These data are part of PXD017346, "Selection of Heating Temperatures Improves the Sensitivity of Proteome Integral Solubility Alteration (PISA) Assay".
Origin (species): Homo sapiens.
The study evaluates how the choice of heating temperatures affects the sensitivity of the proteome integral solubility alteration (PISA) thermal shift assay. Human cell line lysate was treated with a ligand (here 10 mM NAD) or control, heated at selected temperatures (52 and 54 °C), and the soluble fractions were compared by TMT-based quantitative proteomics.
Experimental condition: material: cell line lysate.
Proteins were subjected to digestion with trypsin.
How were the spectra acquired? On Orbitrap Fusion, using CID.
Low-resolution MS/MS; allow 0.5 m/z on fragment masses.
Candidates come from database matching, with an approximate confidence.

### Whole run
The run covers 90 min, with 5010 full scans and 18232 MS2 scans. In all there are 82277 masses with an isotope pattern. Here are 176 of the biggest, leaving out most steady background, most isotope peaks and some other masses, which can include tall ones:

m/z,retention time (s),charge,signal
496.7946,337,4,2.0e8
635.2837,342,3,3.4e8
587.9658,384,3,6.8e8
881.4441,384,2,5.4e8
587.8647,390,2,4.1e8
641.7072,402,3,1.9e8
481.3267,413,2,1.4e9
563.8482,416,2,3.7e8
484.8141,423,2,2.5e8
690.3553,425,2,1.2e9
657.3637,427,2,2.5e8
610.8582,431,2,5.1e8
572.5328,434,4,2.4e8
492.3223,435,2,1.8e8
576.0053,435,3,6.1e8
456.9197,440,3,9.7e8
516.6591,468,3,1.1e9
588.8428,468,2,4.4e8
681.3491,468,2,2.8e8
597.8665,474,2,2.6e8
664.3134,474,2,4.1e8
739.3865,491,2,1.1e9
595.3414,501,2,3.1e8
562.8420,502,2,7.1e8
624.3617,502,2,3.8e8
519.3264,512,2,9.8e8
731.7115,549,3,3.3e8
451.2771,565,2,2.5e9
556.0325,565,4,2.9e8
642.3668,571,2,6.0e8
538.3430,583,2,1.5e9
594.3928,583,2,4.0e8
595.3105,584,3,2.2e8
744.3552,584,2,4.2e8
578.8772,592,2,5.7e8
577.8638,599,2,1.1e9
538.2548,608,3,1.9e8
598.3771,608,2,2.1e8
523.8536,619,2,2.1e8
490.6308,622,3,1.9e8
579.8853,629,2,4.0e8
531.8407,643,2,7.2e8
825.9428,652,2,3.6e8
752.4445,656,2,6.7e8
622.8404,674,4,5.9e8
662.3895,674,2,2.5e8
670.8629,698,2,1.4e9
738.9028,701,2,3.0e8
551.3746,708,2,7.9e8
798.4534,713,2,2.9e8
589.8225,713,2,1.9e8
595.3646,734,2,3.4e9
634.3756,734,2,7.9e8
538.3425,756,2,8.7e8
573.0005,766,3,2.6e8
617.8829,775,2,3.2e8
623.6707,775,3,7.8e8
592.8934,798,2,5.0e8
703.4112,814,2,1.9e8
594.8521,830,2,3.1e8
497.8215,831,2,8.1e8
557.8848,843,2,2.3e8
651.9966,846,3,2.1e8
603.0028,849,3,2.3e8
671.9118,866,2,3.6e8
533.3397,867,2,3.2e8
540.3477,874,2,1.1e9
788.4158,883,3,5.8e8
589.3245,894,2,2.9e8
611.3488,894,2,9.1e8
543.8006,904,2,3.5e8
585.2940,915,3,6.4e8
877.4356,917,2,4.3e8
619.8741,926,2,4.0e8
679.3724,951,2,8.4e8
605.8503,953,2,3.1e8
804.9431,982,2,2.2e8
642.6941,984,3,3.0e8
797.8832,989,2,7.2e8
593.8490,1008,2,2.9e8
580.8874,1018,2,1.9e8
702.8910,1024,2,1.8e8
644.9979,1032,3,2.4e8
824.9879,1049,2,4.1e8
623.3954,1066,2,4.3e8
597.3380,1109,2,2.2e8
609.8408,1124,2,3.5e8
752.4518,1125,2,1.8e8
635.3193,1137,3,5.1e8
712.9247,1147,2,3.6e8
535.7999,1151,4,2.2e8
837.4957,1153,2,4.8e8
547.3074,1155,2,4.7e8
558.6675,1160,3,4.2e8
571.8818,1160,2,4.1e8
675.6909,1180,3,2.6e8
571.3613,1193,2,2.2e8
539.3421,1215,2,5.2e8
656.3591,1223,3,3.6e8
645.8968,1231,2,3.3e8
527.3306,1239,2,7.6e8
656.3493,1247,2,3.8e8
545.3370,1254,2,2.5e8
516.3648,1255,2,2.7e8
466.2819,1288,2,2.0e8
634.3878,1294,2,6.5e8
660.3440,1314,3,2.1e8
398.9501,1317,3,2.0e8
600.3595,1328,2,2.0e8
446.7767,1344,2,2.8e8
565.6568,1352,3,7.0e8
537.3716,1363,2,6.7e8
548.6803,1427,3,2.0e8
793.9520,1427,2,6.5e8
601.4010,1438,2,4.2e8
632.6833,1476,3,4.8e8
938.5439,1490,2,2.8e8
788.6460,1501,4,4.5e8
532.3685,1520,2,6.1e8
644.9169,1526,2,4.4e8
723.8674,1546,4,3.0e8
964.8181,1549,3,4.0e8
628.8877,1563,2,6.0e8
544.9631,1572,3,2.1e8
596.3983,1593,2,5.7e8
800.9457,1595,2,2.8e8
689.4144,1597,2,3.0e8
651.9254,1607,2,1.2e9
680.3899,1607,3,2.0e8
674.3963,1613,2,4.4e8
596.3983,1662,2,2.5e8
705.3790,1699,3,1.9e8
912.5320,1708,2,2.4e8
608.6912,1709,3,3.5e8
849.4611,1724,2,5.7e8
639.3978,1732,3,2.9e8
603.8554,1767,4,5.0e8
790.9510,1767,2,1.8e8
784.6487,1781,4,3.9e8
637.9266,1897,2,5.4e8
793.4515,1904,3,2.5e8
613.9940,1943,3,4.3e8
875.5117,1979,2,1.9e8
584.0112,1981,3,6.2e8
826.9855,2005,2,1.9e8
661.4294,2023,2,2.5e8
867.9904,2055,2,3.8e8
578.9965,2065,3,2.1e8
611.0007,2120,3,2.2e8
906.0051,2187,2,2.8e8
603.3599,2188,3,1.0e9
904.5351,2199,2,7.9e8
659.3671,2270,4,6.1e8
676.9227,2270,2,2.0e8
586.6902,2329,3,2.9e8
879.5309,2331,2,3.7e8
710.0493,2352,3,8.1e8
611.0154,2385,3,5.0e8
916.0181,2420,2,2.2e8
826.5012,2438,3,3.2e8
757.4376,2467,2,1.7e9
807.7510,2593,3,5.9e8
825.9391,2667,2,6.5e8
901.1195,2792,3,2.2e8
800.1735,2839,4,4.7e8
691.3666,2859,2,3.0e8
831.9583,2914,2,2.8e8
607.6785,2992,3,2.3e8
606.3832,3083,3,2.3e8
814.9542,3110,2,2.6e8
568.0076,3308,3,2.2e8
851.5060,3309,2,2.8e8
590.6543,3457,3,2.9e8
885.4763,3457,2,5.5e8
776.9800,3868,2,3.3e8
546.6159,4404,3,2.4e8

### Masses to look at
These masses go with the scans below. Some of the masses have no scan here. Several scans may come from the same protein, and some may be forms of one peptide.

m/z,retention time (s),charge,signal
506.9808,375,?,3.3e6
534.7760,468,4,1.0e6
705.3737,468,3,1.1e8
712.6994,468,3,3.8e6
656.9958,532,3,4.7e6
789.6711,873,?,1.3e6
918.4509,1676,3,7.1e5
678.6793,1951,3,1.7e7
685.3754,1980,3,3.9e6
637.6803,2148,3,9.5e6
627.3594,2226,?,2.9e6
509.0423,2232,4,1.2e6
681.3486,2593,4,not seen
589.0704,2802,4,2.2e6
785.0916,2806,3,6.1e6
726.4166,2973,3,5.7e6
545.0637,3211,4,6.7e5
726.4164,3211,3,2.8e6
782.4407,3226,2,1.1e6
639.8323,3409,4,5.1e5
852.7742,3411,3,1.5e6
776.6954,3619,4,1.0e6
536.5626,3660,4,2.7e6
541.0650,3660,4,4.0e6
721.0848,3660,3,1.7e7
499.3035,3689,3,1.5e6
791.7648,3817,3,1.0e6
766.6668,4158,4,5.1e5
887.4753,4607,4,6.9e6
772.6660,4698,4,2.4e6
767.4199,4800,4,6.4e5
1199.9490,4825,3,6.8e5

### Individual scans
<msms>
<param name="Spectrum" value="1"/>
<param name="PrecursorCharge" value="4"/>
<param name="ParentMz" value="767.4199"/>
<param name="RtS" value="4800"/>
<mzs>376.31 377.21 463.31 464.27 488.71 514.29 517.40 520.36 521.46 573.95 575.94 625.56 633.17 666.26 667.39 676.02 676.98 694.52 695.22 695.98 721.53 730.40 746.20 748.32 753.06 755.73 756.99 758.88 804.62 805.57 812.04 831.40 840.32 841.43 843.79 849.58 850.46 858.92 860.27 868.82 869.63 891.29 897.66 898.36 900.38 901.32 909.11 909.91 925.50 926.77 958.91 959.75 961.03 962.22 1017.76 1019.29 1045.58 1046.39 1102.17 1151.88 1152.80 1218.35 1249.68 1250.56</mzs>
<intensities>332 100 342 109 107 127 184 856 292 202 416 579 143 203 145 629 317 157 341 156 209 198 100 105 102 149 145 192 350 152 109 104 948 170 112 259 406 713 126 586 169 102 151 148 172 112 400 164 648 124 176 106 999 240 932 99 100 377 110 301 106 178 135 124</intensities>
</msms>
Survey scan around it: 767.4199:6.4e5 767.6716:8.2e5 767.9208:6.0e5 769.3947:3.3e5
Candidate peptides:
#1 [TMT6plex]-TN[Deamidated]LYQDDAVTGEAAGLALGLVMLGSK[TMT6plex] (prob. 40%)
#2 [TMT6plex]-TNLYQ[Deamidated]DDAVTGEAAGLALGLVMLGSK[TMT6plex] (prob. 35%)
#3 [TMT6plex]-TNLYQDDAVTGEAAGLALGLVMLGSK[TMT6plex] as its M+1 isotope (prob. 10%)
Source protein: 26S proteasome non-ATPase regulatory subunit 1 (PSMD1, Q99460), if the peptide is right
Annotated peaks, assuming the first:
y1	376.31
y2	463.31
y3	520.36
y8++	517.40
y9++	573.95
y16++	858.92
y17++	909.11
y18++	958.91
b5	850.46
b14++	840.32
b15++	868.82
b16++	925.50
b17++	961.03
b18++	1017.76
b19++	1046.39
b21++	1151.88
b14-H2O++	831.40
y12++ or a4	694.52
y1 isotope	377.21
y2 isotope	464.27
y3 isotope	521.46

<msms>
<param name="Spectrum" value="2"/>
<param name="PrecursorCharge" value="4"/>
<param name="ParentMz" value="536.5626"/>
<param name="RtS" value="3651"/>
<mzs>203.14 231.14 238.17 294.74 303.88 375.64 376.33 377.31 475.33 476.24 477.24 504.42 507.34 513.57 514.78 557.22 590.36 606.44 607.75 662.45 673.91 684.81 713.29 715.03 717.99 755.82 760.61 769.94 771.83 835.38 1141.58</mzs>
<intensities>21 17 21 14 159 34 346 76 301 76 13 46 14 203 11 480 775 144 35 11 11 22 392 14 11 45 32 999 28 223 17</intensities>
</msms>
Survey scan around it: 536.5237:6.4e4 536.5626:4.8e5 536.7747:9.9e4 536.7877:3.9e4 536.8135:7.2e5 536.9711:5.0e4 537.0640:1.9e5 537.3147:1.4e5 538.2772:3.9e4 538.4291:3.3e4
Candidate peptides:
#1 [TMT6plex]-EMALLAT[Dehydrated]SLPEGIMVK[TMT6plex] (prob. 20%)
#2 [TMT6plex]-EMALLATS[Dehydrated]LPEGIMVK[TMT6plex] (prob. 15%)
The peaks do not settle the modification site.
Source protein: (E3-independent) E2 ubiquitin-conjugating enzyme (UBE2O, Q9C0C9), if the peptide is right
Annotated peaks, assuming the first:
y1	376.33
y2	475.33
y2++	238.17
y3	606.44
y3++	303.88
b9	1141.58
b11++	684.81
b12++	713.29
b14++	835.38
b13-H2O++	760.61
y1 isotope	377.31
y2 isotope	476.24

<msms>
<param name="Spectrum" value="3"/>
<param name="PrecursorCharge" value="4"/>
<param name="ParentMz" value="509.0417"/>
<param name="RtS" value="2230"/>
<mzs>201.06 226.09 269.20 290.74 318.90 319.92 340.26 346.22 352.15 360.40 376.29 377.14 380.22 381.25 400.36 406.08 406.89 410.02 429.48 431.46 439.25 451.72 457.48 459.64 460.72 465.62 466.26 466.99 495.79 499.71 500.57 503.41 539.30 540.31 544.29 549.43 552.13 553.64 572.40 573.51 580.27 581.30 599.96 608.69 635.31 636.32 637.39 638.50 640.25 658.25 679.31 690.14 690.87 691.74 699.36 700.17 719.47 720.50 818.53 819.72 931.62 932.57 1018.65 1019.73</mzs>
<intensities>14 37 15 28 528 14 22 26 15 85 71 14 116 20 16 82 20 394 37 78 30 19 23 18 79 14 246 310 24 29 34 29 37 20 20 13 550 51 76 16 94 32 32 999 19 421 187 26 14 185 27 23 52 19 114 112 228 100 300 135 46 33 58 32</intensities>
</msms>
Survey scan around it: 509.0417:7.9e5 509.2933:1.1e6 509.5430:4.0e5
Candidate peptides:
#1 [TMT6plex]-INDFVLSPGPQPYK[TMT6plex] (prob. 99%)
Source protein: Eukaryotic translation initiation factor 2A (EIF2A, Q9BY44)
Annotated peaks:
y1	376.29
y2	539.30
y3	636.32
y3++	318.90
y5++	431.46
y8++	552.13
y9++	608.69
y10++	658.25
b2	457.48
b3	572.40
b4	719.47
b4++	360.40
b5	818.53
b5++	410.02
b6	931.62
b6++	466.26
b7	1018.65
b11++	699.36
b2-H2O	439.25
a3	544.29
y1 isotope	377.14
b3 isotope	573.51
y3 isotope	637.39
b4 isotope	720.50
b5 isotope	819.72
b6 isotope	932.57
b7 isotope	1019.73

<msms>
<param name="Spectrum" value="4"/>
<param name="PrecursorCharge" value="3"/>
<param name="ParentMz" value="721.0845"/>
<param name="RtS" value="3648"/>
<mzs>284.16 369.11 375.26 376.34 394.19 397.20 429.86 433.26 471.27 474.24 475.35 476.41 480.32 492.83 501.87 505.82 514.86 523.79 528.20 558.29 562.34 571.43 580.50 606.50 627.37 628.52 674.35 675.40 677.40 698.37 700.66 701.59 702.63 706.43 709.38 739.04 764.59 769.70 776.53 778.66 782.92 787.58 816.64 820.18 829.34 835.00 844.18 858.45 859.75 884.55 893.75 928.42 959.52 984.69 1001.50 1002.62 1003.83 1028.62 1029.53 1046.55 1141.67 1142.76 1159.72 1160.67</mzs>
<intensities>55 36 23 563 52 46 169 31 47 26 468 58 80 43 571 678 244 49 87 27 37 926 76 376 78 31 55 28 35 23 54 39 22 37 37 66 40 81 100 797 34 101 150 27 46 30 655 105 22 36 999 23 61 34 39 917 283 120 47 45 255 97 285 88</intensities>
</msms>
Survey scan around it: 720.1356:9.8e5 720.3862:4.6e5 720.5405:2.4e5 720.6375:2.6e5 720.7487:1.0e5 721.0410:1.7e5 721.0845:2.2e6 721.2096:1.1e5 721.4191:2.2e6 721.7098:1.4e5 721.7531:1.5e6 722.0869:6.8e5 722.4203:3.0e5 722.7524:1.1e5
Candidate peptides:
#1 [TMT6plex]-EMALLATSLPEGIMVK[TMT6plex] (prob. 99%)
Source protein: (E3-independent) E2 ubiquitin-conjugating enzyme (UBE2O, Q9C0C9)
Annotated peaks:
y1	376.34
y2	475.35
y3	606.50
y5	776.53
y7	1002.62
y7++	501.87
y8++	558.29
b4	674.35
b5	787.58
b6	858.45
b6++	429.86
b7	959.52
b7++	480.32
b8	1046.55
b8++	523.79
b9	1159.72
b9++	580.50
b13++	778.66
b14++	844.18
b15++	893.75
y7-H2O	984.69
b8-H2O	1028.62
b8-H2O++	514.86
b9-H2O	1141.67
b9-H2O++	571.43
b13-H2O++	769.70
b14-H2O++	835.00
b15-H2O++	884.55
y2 isotope	476.41
b4 isotope	675.40
b8-H2O isotope	1029.53
b9-H2O isotope	1142.76
b9 isotope	1160.67

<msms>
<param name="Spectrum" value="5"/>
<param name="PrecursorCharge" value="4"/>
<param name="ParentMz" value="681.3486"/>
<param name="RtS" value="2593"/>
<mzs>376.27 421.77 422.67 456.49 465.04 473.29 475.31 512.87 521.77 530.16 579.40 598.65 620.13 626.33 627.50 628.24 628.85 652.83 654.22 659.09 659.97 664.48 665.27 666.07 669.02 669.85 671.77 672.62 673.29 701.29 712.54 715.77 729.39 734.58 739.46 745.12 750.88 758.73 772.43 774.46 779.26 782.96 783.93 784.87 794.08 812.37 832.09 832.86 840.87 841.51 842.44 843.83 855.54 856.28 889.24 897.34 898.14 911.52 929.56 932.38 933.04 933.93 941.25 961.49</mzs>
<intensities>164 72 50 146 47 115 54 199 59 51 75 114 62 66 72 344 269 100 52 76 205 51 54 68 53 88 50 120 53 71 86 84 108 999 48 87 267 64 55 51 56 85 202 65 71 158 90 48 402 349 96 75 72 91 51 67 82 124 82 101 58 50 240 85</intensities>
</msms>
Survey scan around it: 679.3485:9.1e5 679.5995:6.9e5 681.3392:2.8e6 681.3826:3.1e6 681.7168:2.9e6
Candidate peptides:
#1 [TMT6plex]-LEEQLSINVYDYNC[Carbamidomethyl]HVDLIR (prob. 99%)
Source protein: Spliceosome associated factor 3, U4/U6 recycling protein (SART3, Q15020)
Annotated peaks:
y10++	652.83
y11++	734.58
y12++	783.93
y13++	840.87
y15++	941.25
b4	729.39
b6	929.56
b6-H2O	911.52

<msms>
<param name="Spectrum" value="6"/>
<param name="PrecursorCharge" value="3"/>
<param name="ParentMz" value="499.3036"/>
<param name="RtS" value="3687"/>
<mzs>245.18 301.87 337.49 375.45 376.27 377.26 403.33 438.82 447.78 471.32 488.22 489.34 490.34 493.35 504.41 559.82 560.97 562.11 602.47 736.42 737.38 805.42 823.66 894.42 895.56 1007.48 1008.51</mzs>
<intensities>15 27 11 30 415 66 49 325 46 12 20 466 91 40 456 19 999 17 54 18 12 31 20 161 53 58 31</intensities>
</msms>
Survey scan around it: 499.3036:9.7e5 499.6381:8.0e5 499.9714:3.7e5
Candidate peptides:
#1 [TMT6plex]-MDLFSALIK[TMT6plex] (prob. 99%)
Source protein: (E3-independent) E2 ubiquitin-conjugating enzyme (UBE2O, Q9C0C9)
Annotated peaks:
y1	376.27
y2	489.34
y3	602.47
y3++	301.87
b4	736.42
b6	894.42
b6++	447.78
b7	1007.48
b7++	504.41
b8++	560.97
y2-H2O	471.32
b5-H2O	805.42
b5-H2O++	403.33
b6-H2O++	438.82
precursor-H2O+++	493.35
y1 isotope	377.26
y2 isotope	490.34
b6 isotope	895.56
b7 isotope	1008.51

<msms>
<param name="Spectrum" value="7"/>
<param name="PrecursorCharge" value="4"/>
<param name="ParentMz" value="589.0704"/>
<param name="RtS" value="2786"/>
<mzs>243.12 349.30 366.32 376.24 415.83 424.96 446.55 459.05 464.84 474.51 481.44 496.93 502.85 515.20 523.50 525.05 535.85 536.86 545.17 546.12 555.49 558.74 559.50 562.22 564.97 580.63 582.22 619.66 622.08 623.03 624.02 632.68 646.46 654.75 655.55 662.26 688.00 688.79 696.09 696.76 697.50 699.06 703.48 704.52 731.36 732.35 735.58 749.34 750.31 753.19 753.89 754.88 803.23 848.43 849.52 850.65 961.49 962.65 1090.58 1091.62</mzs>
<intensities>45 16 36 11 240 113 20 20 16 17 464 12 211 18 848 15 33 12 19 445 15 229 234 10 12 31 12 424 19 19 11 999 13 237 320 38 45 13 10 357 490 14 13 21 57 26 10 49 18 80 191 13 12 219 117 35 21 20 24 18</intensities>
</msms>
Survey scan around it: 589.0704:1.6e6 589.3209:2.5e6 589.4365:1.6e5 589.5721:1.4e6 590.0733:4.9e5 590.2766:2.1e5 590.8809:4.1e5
Candidate peptides:
#1 [TMT6plex]-GEVFSVLEFAPSNHSFK[TMT6plex] (prob. 99%)
Source protein: (E3-independent) E2 ubiquitin-conjugating enzyme (UBE2O, Q9C0C9)
Annotated peaks:
y8++	558.74
y9++	632.68
y10++	696.76
y11++	753.89
y11+++	502.85
y12+++	535.85
b4	662.26
b5	749.34
b6	848.43
b6++	424.96
b7	961.49
b7++	481.44
b8	1090.58
b8++	546.12
b9++	619.66
b10++	654.75
y10-H2O++	688.00
b5-H2O	731.36
y2 or y7++	523.50
b5-H2O isotope	732.35
b5 isotope	750.31
b6 isotope	849.52
b8 isotope	1091.62

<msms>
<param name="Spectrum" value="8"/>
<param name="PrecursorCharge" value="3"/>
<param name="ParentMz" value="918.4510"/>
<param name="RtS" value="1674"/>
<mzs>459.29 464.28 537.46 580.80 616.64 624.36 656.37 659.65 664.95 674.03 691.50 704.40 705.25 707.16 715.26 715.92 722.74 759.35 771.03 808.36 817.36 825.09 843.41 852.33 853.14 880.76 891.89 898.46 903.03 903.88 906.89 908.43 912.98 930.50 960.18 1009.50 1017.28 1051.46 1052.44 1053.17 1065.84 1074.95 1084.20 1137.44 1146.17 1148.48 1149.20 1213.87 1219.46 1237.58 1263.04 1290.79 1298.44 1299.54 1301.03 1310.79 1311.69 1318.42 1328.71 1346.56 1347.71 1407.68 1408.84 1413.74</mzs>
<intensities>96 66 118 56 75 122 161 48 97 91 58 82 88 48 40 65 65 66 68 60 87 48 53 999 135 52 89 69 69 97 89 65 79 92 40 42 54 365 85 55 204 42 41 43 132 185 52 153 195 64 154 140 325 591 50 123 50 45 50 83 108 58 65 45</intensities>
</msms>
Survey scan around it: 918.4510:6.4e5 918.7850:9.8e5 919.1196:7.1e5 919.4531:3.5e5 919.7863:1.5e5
Candidate peptides: no peptide assigned

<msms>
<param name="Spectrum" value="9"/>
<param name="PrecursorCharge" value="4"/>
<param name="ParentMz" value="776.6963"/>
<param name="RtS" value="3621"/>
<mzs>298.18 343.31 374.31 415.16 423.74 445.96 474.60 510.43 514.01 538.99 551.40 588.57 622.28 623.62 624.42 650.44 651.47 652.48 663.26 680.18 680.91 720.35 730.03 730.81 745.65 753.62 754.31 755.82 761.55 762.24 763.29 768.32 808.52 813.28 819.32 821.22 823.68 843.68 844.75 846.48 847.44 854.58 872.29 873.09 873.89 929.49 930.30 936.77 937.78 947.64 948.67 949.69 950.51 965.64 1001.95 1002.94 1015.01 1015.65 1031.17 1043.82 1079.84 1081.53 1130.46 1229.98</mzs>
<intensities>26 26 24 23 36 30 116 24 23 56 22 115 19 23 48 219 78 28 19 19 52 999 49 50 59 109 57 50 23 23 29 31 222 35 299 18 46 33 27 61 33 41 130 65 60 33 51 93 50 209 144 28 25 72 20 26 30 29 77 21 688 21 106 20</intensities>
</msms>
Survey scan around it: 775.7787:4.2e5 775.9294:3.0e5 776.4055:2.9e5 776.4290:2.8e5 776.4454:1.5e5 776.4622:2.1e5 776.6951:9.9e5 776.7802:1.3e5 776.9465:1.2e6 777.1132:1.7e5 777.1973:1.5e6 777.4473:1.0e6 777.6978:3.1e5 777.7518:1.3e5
Candidate peptides:
#1 [TMT6plex]-LPPLPVTPGMEGAGVVIAVGEGVSDRK[TMT6plex] (prob. 99%)
Source protein: Synaptic vesicle membrane protein VAT-1 homolog (VAT1, Q99536)
Annotated peaks:
y9++	588.57
y15++	843.68
y16++	872.29
y17++	936.77
y21+++	753.62
b1	343.31
b4	650.44
b6	846.48
b7	947.64
b7++	474.60
b4 isotope	651.47
b6 isotope	847.44
b7 isotope	948.67

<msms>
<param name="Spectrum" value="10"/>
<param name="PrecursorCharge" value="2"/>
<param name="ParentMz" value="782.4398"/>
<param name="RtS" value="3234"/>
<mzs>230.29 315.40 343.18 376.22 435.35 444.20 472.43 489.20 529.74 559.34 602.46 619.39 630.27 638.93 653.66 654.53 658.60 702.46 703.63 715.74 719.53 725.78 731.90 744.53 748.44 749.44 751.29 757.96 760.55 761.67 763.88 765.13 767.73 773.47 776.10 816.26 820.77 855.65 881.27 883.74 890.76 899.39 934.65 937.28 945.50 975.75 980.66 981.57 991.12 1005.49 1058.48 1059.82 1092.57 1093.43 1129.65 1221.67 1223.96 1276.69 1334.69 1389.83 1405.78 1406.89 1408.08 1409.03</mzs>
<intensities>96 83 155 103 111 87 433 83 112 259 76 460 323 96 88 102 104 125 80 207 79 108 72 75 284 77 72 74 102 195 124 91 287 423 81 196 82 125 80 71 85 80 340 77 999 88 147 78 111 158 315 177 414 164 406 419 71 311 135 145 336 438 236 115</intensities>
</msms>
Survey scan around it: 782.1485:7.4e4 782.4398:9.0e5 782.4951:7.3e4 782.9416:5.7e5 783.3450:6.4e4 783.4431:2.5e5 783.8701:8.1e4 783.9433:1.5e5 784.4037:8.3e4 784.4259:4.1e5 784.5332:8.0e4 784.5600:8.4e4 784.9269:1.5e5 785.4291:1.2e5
Candidate peptides:
#1 [TMT6plex]-LESAWEIAFIR (prob. 99%)
Source protein: Syntaxin-binding protein 4 (STXBP4, Q6ZWJ1)
Annotated peaks:
y3	435.35
y5	619.39
y6	748.44
y7	934.65
y8	1005.49
y9	1092.57
y10	1221.67
b1	343.18
b2	472.43
b3	559.34
b4	630.27
b6	945.50
b7	1058.48
b8	1129.65
b9	1276.69
b10	1389.83
y4-NH3	489.20
a1	315.40
a2	444.20
precursor-H2O++	773.47
y6 isotope	749.44
y9 isotope	1093.43

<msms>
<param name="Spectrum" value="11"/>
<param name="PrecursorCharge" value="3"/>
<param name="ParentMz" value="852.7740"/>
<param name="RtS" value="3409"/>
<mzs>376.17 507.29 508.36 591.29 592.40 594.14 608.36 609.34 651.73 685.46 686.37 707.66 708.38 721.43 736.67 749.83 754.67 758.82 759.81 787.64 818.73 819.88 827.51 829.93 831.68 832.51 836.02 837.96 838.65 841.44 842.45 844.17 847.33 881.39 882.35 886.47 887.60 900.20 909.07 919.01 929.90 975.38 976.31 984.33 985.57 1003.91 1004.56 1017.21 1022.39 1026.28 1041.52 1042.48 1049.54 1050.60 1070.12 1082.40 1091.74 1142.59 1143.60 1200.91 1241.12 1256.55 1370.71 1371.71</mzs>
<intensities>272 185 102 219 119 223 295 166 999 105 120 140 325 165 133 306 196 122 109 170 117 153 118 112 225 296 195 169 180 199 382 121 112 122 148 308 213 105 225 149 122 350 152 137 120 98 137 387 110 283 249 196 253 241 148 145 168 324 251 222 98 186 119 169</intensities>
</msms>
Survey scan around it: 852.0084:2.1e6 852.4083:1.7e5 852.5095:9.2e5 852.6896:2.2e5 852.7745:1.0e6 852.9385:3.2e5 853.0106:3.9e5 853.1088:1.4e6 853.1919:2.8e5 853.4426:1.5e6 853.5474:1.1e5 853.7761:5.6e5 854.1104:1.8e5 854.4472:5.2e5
Candidate peptides:
#1 [TMT6plex]-DFVPVVYHDLTC[Carbamidomethyl]C[Carbamidomethyl]LTMK[TMT6plex] (prob. 99%)
Source protein: Glycerophosphocholine phosphodiesterase GPCPD1 (GPCPD1, Q9NPB8)
Annotated peaks:
y1	376.17
y2	507.29
y3	608.36
y4	721.43
y5	881.39
y6	1041.52
y7	1142.59
y9	1370.71
y10++	754.67
y11++	836.02
b3	591.29
b6	886.47
b7	1049.54
b9++	651.73
b10++	708.38
b11++	758.82
b12++	838.65
b14++	975.38
b6 isotope	887.60
y6 isotope	1042.48
y7 isotope	1143.60

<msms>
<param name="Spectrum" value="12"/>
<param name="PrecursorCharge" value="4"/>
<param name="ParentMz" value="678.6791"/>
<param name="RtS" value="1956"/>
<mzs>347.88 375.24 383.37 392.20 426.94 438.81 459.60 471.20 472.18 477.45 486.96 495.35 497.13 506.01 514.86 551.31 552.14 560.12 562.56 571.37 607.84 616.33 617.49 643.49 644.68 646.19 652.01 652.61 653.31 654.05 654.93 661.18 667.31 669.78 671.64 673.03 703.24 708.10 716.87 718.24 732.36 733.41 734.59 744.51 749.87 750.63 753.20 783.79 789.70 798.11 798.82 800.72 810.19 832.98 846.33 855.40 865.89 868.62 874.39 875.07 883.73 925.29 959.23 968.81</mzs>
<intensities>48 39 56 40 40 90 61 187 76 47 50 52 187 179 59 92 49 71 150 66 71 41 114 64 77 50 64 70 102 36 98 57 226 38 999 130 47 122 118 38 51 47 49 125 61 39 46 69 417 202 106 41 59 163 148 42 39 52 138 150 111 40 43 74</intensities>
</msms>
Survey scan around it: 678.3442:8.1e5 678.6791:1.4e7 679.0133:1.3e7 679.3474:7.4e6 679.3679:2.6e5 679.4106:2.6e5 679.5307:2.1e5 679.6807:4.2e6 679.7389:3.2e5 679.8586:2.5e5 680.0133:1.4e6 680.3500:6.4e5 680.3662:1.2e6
Candidate peptides: unassigned

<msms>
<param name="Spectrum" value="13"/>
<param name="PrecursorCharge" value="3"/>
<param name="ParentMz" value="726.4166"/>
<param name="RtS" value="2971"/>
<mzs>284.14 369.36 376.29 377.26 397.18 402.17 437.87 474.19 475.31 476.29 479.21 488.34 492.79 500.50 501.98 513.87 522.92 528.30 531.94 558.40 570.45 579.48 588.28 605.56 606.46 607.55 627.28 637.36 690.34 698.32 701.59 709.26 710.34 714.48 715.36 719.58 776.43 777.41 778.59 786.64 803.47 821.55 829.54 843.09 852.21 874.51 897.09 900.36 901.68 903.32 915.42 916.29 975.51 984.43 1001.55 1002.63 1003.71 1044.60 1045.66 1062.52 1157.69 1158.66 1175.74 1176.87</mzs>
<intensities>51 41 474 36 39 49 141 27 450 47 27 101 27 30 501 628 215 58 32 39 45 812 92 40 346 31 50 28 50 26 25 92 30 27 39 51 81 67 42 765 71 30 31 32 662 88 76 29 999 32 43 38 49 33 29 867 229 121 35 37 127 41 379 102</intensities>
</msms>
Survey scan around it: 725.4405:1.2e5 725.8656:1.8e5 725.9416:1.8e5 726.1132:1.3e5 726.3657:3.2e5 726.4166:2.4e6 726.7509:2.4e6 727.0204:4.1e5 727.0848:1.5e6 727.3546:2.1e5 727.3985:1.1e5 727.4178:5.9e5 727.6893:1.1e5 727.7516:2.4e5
Compared with scan 4, this peptide measures about 16.00 Da heavier. The peaks in common include scan 4's y1, y2, y3, y5, y7, y7++ and y8++. Moved by the same mass, divided by the ion's charge: scan 4's b4 to 690.34, b5 to 803.47, b6 to 874.51, b6++ to 437.87, b7 to 975.51.
Candidate peptides:
#1 [TMT6plex]-EM[Oxidation]ALLATSLPEGIMVK[TMT6plex] (prob. 99%)
Source protein: (E3-independent) E2 ubiquitin-conjugating enzyme (UBE2O, Q9C0C9)
Annotated peaks:
y1	376.29
y2	475.31
y3	606.46
y4	719.58
y5	776.43
y7	1002.63
y7++	501.98
y8++	558.40
b4	690.34
b5	803.47
b6	874.51
b6++	437.87
b7	975.51
b8	1062.52
b8++	531.94
b9	1175.74
b9++	588.28
b13++	786.64
b14++	852.21
b15++	901.68
b8-H2O	1044.60
b8-H2O++	522.92
b9-H2O	1157.69
b9-H2O++	579.48
b2-H2O or b7++	488.34
y1 isotope	377.26
y2 isotope	476.29
y3 isotope	607.55
y7 isotope	1003.71
b8-H2O isotope	1045.66
b9-H2O isotope	1158.66
b9 isotope	1176.87

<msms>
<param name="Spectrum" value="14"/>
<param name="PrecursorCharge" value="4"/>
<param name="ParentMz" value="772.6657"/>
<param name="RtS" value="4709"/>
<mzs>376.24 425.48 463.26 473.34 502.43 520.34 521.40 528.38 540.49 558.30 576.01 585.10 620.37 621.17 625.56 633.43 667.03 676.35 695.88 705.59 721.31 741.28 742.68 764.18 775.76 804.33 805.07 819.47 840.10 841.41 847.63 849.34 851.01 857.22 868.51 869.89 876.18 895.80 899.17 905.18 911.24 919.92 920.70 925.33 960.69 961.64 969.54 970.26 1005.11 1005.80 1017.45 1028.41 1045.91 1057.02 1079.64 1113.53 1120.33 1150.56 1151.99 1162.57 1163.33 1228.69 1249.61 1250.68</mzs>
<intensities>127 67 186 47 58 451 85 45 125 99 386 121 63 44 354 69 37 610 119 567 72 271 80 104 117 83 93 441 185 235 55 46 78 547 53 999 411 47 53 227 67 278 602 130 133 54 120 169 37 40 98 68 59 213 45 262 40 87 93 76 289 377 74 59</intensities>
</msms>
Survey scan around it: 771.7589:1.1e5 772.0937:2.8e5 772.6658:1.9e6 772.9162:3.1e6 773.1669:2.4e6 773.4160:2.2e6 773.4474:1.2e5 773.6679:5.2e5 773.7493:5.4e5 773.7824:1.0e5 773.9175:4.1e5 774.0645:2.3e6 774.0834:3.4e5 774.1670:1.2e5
Candidate peptides: none found

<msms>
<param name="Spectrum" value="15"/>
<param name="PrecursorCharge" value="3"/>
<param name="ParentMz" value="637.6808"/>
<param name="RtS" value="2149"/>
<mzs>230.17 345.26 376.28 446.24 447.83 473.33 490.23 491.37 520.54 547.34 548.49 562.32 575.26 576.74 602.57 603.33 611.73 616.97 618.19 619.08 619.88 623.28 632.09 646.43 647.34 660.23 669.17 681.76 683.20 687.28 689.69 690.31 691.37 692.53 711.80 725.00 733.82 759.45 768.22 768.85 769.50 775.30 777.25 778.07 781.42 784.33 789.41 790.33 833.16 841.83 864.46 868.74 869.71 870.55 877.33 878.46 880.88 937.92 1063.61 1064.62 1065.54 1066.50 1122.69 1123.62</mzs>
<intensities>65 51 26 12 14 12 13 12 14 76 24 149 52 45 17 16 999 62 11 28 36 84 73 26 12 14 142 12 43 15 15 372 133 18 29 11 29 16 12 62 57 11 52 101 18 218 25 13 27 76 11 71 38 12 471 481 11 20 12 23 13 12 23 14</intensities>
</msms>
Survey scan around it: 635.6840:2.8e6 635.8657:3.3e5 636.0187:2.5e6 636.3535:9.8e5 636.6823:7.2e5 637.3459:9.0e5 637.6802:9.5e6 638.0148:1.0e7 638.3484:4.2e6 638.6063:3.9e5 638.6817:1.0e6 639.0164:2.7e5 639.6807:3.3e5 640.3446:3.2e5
Candidate peptides: not identified

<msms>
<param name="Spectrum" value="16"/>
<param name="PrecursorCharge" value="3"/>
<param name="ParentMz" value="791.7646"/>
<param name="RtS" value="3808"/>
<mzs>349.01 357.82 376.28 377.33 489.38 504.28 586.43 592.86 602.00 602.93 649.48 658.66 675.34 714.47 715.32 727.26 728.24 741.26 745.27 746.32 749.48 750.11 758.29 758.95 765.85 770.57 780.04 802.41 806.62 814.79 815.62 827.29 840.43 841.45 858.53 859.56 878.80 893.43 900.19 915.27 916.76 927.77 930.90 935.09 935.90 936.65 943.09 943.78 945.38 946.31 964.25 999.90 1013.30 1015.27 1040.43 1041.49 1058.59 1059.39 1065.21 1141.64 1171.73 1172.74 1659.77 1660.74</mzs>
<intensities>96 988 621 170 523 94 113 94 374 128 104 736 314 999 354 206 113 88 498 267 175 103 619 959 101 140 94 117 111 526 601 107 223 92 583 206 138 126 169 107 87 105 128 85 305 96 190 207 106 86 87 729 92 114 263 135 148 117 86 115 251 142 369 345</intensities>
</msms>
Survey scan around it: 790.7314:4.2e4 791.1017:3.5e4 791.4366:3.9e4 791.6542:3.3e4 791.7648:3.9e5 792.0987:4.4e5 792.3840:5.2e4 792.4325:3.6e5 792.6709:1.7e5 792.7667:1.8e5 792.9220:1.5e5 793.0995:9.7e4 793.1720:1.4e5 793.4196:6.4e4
Candidate peptides:
#1 MITSAAGIISLLDEDEPQLK[TMT6plex] (prob. 99%)
Source protein: 26S proteasome non-ATPase regulatory subunit 1 (PSMD1, Q99460)
Annotated peaks:
y1	376.28
y2	489.38
y4	714.47
y4++	357.82
y8++	602.00
y9++	658.66
y11++	758.29
y12++	814.79
y14++	900.19
y15++	935.90
y18++	1065.21
b5	504.28
b8	745.27
b9	858.53
b10	945.38
b11	1058.59
b12	1171.73
b12++	586.43
b15++	765.85
b16	1659.77
b17++	878.80
b18++	943.09
b19++	999.90
y11-H2O++	749.48
b8-H2O	727.26
b9-H2O	840.43
y1 isotope	377.33
y4 isotope	715.32
b8-H2O isotope	728.24
b8 isotope	746.32
b9-H2O isotope	841.45
b9 isotope	859.56
b12 isotope	1172.74
b16 isotope	1660.74

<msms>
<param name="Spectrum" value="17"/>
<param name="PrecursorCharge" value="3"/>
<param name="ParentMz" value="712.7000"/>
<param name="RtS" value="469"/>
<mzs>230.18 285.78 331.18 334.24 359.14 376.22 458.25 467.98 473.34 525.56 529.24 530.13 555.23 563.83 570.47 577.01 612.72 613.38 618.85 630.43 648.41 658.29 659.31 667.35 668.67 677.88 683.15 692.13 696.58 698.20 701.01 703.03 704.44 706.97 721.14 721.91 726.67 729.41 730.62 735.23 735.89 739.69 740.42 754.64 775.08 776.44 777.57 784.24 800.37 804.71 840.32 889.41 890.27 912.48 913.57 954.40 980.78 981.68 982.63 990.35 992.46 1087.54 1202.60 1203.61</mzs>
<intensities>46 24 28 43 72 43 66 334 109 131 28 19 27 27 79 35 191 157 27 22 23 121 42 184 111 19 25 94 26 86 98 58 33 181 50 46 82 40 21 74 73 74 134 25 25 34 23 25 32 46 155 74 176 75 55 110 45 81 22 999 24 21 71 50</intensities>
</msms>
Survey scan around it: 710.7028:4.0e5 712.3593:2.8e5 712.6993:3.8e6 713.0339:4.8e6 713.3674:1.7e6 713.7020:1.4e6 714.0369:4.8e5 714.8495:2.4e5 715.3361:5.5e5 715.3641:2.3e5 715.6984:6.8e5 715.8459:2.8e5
Candidate peptides:
#1 [TMT6plex]-EVAEAATGEDASSPPPK[TMT6plex], carrying a sodium ion in place of a proton (+21.982 Da) at an undetermined site (prob. 90%)
Source protein: Synaptic vesicle membrane protein VAT-1 homolog (VAT1, Q99536)
Annotated peaks:
y1	376.22
y2	473.34
y3	570.47
y3++	285.78
y4	667.35
y4++	334.24
y7	912.48
y8++	525.56
y11++	668.67
y12++	704.44
y15++	840.32
y16++	889.41
b1	359.14
b2	458.25
b3	529.24
b4	658.29
b5	729.41
b6	800.37
b9	1087.54
b10++	612.72
b11++	648.41
b12++	692.13
b13++	735.23
a1	331.18
precursor-H2O+++	706.97
b4 isotope	659.31
y7 isotope	913.57

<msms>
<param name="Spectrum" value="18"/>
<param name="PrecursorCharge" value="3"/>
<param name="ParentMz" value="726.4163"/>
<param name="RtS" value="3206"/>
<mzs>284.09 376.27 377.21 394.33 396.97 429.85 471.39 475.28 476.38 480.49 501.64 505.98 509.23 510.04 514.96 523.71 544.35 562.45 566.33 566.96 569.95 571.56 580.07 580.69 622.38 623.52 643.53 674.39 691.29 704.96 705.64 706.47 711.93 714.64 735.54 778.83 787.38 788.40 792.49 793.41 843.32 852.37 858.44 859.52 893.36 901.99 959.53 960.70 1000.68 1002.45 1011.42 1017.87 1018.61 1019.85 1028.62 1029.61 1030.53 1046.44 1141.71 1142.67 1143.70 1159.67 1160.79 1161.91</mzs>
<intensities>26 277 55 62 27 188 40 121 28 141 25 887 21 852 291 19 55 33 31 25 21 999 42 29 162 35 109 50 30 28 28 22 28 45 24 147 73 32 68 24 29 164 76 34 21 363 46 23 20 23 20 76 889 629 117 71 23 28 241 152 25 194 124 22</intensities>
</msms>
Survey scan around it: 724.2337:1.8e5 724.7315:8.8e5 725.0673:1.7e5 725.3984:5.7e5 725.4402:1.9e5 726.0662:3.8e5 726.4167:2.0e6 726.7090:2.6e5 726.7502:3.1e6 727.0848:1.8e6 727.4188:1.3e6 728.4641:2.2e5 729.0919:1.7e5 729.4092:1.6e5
The same precursor as scan 13, but 4 min later. A modification may sit on another residue here, which would move the fragments between the two sites. The peaks in common include scan 13's b14++, y1 and y2.
Candidate peptides:
#1 [TMT6plex]-EMALLATSLPEGIM[Oxidation]VK[TMT6plex] (prob. 99%)
Source protein: (E3-independent) E2 ubiquitin-conjugating enzyme (UBE2O, Q9C0C9)
Annotated peaks:
y1	376.27
y2	475.28
y3	622.38
y4	735.54
y5	792.49
y7	1018.61
y7++	510.04
y8++	566.33
b4	674.39
b5	787.38
b6	858.44
b6++	429.85
b7	959.53
b7++	480.49
b9	1159.67
b13++	778.83
b14++	852.37
b8-H2O	1028.62
b8-H2O++	514.96
b9-H2O	1141.71
b9-H2O++	571.56
y1 isotope	377.21
y2 isotope	476.38
y3 isotope	623.52
b5 isotope	788.40
y5 isotope	793.41
b6 isotope	859.52
b7 isotope	960.70
b8-H2O isotope	1029.61
b9-H2O isotope	1142.67
b9 isotope	1160.79

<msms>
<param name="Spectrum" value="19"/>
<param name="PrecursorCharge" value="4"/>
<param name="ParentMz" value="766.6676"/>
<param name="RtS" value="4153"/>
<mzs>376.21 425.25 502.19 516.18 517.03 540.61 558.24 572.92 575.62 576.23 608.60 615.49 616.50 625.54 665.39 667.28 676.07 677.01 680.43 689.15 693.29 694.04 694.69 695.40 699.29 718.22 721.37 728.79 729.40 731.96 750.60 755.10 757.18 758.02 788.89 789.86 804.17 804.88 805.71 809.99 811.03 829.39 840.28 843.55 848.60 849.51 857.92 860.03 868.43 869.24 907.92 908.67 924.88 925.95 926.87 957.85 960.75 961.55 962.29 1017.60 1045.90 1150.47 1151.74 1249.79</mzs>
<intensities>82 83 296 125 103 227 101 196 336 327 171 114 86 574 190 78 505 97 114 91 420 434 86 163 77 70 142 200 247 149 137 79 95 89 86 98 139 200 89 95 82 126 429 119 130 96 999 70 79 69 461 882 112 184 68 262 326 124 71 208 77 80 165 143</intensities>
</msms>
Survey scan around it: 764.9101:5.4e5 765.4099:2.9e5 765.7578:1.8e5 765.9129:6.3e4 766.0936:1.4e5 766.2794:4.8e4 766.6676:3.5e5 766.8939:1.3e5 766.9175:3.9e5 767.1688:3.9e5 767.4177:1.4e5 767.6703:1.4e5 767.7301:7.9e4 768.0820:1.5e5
Candidate peptides:
#1 [TMT6plex]-TNLYQDDAVTGEAAGLALGLVM[Oxidation]LGS[Dehydrated]K[TMT6plex] (prob. 85%)
Source protein: 26S proteasome non-ATPase regulatory subunit 1 (PSMD1, Q99460)
Annotated peaks:
y1	376.21
y3	502.19
y4	615.49
y9++	572.92
y10++	608.60
y13++	729.40
y15++	829.39
y16++	857.92
y17++	907.92
y18++	957.85
b3	558.24
b4	721.37
b8	1150.47
b9	1249.79
b9++	625.54
b10++	676.07
b13++	804.88
b14++	840.28
b15++	868.43
b16++	924.88
b17++	960.75
b19++	1045.90
b21++	1151.74
y6-H2O	843.55

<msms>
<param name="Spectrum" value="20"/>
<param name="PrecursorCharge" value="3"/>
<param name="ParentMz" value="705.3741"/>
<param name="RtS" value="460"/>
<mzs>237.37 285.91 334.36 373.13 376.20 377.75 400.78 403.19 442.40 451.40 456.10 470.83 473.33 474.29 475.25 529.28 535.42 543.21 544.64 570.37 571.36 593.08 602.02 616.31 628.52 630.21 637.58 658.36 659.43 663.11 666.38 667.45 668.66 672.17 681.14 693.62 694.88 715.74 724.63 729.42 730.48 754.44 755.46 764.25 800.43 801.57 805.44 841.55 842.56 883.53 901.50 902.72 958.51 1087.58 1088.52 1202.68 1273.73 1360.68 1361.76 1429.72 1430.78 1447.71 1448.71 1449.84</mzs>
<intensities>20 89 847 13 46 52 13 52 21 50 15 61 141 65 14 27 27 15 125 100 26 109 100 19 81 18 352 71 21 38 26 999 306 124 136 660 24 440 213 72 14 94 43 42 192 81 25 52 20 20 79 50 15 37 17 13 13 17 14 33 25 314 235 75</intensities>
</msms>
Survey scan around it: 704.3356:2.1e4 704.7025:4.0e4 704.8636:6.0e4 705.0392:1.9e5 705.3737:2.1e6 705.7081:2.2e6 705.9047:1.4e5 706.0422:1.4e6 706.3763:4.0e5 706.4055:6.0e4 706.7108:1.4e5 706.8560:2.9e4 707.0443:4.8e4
Against scan 17, this peptide measures about 21.98 Da lighter. Shared peaks include that scan's b6, b9, y1, y2, y3, y3++, y4 and y4++. Shifted by that mass, divided by the ion's charge: that scan's b10++ to 602.02, b11++ to 637.58, b12++ to 681.14, b13++ to 724.63, y12++ to 693.62.
Candidate peptides:
#1 [TMT6plex]-EVAEAATGEDASSPPPK[TMT6plex] (prob. 99%)
Source protein: Synaptic vesicle membrane protein VAT-1 homolog (VAT1, Q99536)
Annotated peaks:
y1	376.20
y2	473.33
y2++	237.37
y3	570.37
y3++	285.91
y4	667.45
y4++	334.36
y5	754.44
y5++	377.75
y6	841.55
y12++	693.62
b3	529.28
b4	658.36
b5	729.42
b6	800.43
b7	901.50
b8	958.51
b9	1087.58
b9++	544.64
b10++	602.02
b11++	637.58
b12	1360.68
b12++	681.14
b13	1447.71
b13++	724.63
b8-H2O++	470.83
b9-H2O++	535.42
b10-H2O++	593.08
b11-H2O++	628.52
b12-H2O++	672.17
b13-H2O	1429.72
y3 isotope	571.36
b4 isotope	659.43
b5 isotope	730.48
y5 isotope	755.46
b6 isotope	801.57
y6 isotope	842.56
b9 isotope	1088.52
b12 isotope	1361.76
b13-H2O isotope	1430.78
b13 isotope	1448.71

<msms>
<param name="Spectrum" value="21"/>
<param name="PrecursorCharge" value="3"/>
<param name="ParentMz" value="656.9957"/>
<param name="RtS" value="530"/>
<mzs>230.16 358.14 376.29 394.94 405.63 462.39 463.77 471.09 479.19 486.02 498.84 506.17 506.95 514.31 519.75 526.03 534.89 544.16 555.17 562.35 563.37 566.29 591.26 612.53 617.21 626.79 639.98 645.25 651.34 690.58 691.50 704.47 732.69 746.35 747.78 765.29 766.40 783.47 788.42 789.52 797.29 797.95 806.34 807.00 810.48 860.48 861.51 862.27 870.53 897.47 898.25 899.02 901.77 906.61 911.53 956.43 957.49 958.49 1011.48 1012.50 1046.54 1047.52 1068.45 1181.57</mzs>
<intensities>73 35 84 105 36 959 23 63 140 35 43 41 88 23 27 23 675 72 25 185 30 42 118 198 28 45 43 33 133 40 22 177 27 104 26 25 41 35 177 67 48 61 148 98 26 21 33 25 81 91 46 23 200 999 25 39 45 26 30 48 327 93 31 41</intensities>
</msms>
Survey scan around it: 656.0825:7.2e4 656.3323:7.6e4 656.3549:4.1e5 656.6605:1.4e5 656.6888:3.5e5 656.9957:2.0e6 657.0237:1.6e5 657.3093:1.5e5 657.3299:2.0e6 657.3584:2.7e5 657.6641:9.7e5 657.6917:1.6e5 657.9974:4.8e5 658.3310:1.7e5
Candidate peptides:
#1 [TMT6plex]-QC[Carbamidomethyl]VENADLPEGEK[TMT6plex] + a sodium ion in place of a proton (+21.982 Da) (site open) (prob. 90%)
Source protein: 26S proteasome non-ATPase regulatory subunit 1 (PSMD1, Q99460)
Annotated peaks:
y1	376.29
y3	562.35
y5	788.42
y5++	394.94
y7++	519.75
y9++	612.53
y12++	806.34
b1	358.14
b4	746.35
b5	860.48
b7	1068.45
b7++	534.89
b8	1181.57
b8++	591.26
b9++	639.98
b10++	704.47
precursor-H2O+++	651.34
y3 isotope	563.37
y5 isotope	789.52

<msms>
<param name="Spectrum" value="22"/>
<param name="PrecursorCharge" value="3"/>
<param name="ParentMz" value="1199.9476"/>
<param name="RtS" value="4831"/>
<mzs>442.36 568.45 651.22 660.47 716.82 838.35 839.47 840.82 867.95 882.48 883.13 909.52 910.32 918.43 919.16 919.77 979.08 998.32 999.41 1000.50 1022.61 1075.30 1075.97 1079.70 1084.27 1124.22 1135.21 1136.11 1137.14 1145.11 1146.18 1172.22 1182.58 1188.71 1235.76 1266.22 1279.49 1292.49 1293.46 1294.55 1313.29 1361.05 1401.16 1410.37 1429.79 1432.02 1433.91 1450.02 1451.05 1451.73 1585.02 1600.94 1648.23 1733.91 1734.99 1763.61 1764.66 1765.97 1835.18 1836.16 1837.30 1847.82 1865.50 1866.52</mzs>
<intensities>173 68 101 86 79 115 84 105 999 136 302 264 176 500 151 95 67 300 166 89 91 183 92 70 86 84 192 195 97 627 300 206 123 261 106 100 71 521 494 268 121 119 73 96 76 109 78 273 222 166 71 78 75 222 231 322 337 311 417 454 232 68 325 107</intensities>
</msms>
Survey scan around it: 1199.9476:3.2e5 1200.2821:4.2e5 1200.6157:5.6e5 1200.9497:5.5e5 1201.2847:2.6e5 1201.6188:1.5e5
Candidate peptides:
#1 [TMT6plex]-LVPLQIQLTTLGNLTPSSTVFFC[Carbamidomethyl]C[Carbamidomethyl]DMQER (prob. 90%)
Source protein: Isochorismatase domain-containing protein 1 (ISOC1, Q96CN7)
Annotated peaks:
y6	838.35
y7	998.32
y9	1292.49
y14	1763.61
y14++	882.48
y18++	1075.30
b2	442.36
b9	1235.76
b11	1450.02
b14	1733.91
b14++	867.95
b15	1835.18
b15++	918.43
b27++	1648.23
y15-NH3	1847.82
b11-H2O	1432.02
b24-H2O++	1451.73
y8 or b20-H2O++	1145.11
y7 isotope	999.41
y9 isotope	1293.46
b11 isotope	1451.05
b14 isotope	1734.99
y14 isotope	1764.66
b15 isotope	1836.16

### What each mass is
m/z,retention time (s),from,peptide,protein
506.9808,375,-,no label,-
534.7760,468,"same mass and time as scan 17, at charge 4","[TMT6plex]-EVAEAATGEDASSPPPK[TMT6plex], carrying a sodium ion in place of a proton (+21.982 Da) at an undetermined site",VAT1
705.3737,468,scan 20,[TMT6plex]-EVAEAATGEDASSPPPK[TMT6plex],VAT1
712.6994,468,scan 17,"[TMT6plex]-EVAEAATGEDASSPPPK[TMT6plex], carrying a sodium ion in place of a proton (+21.982 Da) at an undetermined site",VAT1
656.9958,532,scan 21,[TMT6plex]-QC[Carbamidomethyl]VENADLPEGEK[TMT6plex] with a sodium ion in place of a proton (+21.982 Da) (unlocalised),PSMD1
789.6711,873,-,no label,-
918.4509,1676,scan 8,no label,-
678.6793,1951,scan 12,no label,-
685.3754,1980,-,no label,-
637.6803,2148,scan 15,no label,-
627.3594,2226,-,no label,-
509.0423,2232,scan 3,[TMT6plex]-INDFVLSPGPQPYK[TMT6plex],EIF2A
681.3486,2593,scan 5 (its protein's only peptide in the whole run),[TMT6plex]-LEEQLSINVYDYNC[Carbamidomethyl]HVDLIR,SART3 (rests on one peptide)
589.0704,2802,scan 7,[TMT6plex]-GEVFSVLEFAPSNHSFK[TMT6plex],UBE2O
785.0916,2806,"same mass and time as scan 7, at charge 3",[TMT6plex]-GEVFSVLEFAPSNHSFK[TMT6plex],UBE2O
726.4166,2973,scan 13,[TMT6plex]-EM[Oxidation]ALLATSLPEGIMVK[TMT6plex],UBE2O
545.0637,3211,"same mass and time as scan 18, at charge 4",[TMT6plex]-EMALLATSLPEGIM[Oxidation]VK[TMT6plex],UBE2O
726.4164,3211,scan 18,[TMT6plex]-EMALLATSLPEGIM[Oxidation]VK[TMT6plex],UBE2O
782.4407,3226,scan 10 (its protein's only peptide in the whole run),[TMT6plex]-LESAWEIAFIR,STXBP4 (rests on one peptide)
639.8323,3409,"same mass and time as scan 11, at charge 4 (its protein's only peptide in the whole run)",[TMT6plex]-DFVPVVYHDLTC[Carbamidomethyl]C[Carbamidomethyl]LTMK[TMT6plex],GPCPD1 (rests on one peptide)
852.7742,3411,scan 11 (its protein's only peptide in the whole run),[TMT6plex]-DFVPVVYHDLTC[Carbamidomethyl]C[Carbamidomethyl]LTMK[TMT6plex],GPCPD1 (rests on one peptide)
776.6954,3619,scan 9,[TMT6plex]-LPPLPVTPGMEGAGVVIAVGEGVSDRK[TMT6plex],VAT1
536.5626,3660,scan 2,[TMT6plex]-EMALLAT[Dehydrated]SLPEGIMVK[TMT6plex] (only a guess),"UBE2O, if the peptide is right"
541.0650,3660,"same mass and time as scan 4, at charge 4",[TMT6plex]-EMALLATSLPEGIMVK[TMT6plex],UBE2O
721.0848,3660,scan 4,[TMT6plex]-EMALLATSLPEGIMVK[TMT6plex],UBE2O
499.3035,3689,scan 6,[TMT6plex]-MDLFSALIK[TMT6plex],UBE2O
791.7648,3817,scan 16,MITSAAGIISLLDEDEPQLK[TMT6plex],PSMD1
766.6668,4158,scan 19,[TMT6plex]-TNLYQDDAVTGEAAGLALGLVM[Oxidation]LGS[Dehydrated]K[TMT6plex],PSMD1
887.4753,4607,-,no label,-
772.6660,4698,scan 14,no label,-
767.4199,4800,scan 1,[TMT6plex]-TN[Deamidated]LYQDDAVTGEAAGLALGLVMLGSK[TMT6plex] (only a guess),"PSMD1, if the peptide is right"
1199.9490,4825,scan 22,[TMT6plex]-LVPLQIQLTTLGNLTPSSTVFFC[Carbamidomethyl]C[Carbamidomethyl]DMQER,ISOC1

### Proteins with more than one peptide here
- Scans 4, 6, 7, 13 and 18: 3 peptides of (E3-independent) E2 ubiquitin-conjugating enzyme (UBE2O, Q9C0C9). These scans cover residues 926-942, 961-976 and 982-990 of its 1292 residues. Scan 2 may belong here too.
- Scans 9, 17 and 20: 2 peptides of Synaptic vesicle membrane protein VAT-1 homolog (VAT1, Q99536). These scans cover residues 6-22 and 103-129 of its 393 residues.
- Scans 16, 19 and 21: 3 peptides of 26S proteasome non-ATPase regulatory subunit 1 (PSMD1, Q99460). These scans cover residues 1-20, 111-123 and 499-524 of its 953 residues. Scan 1 may belong here too.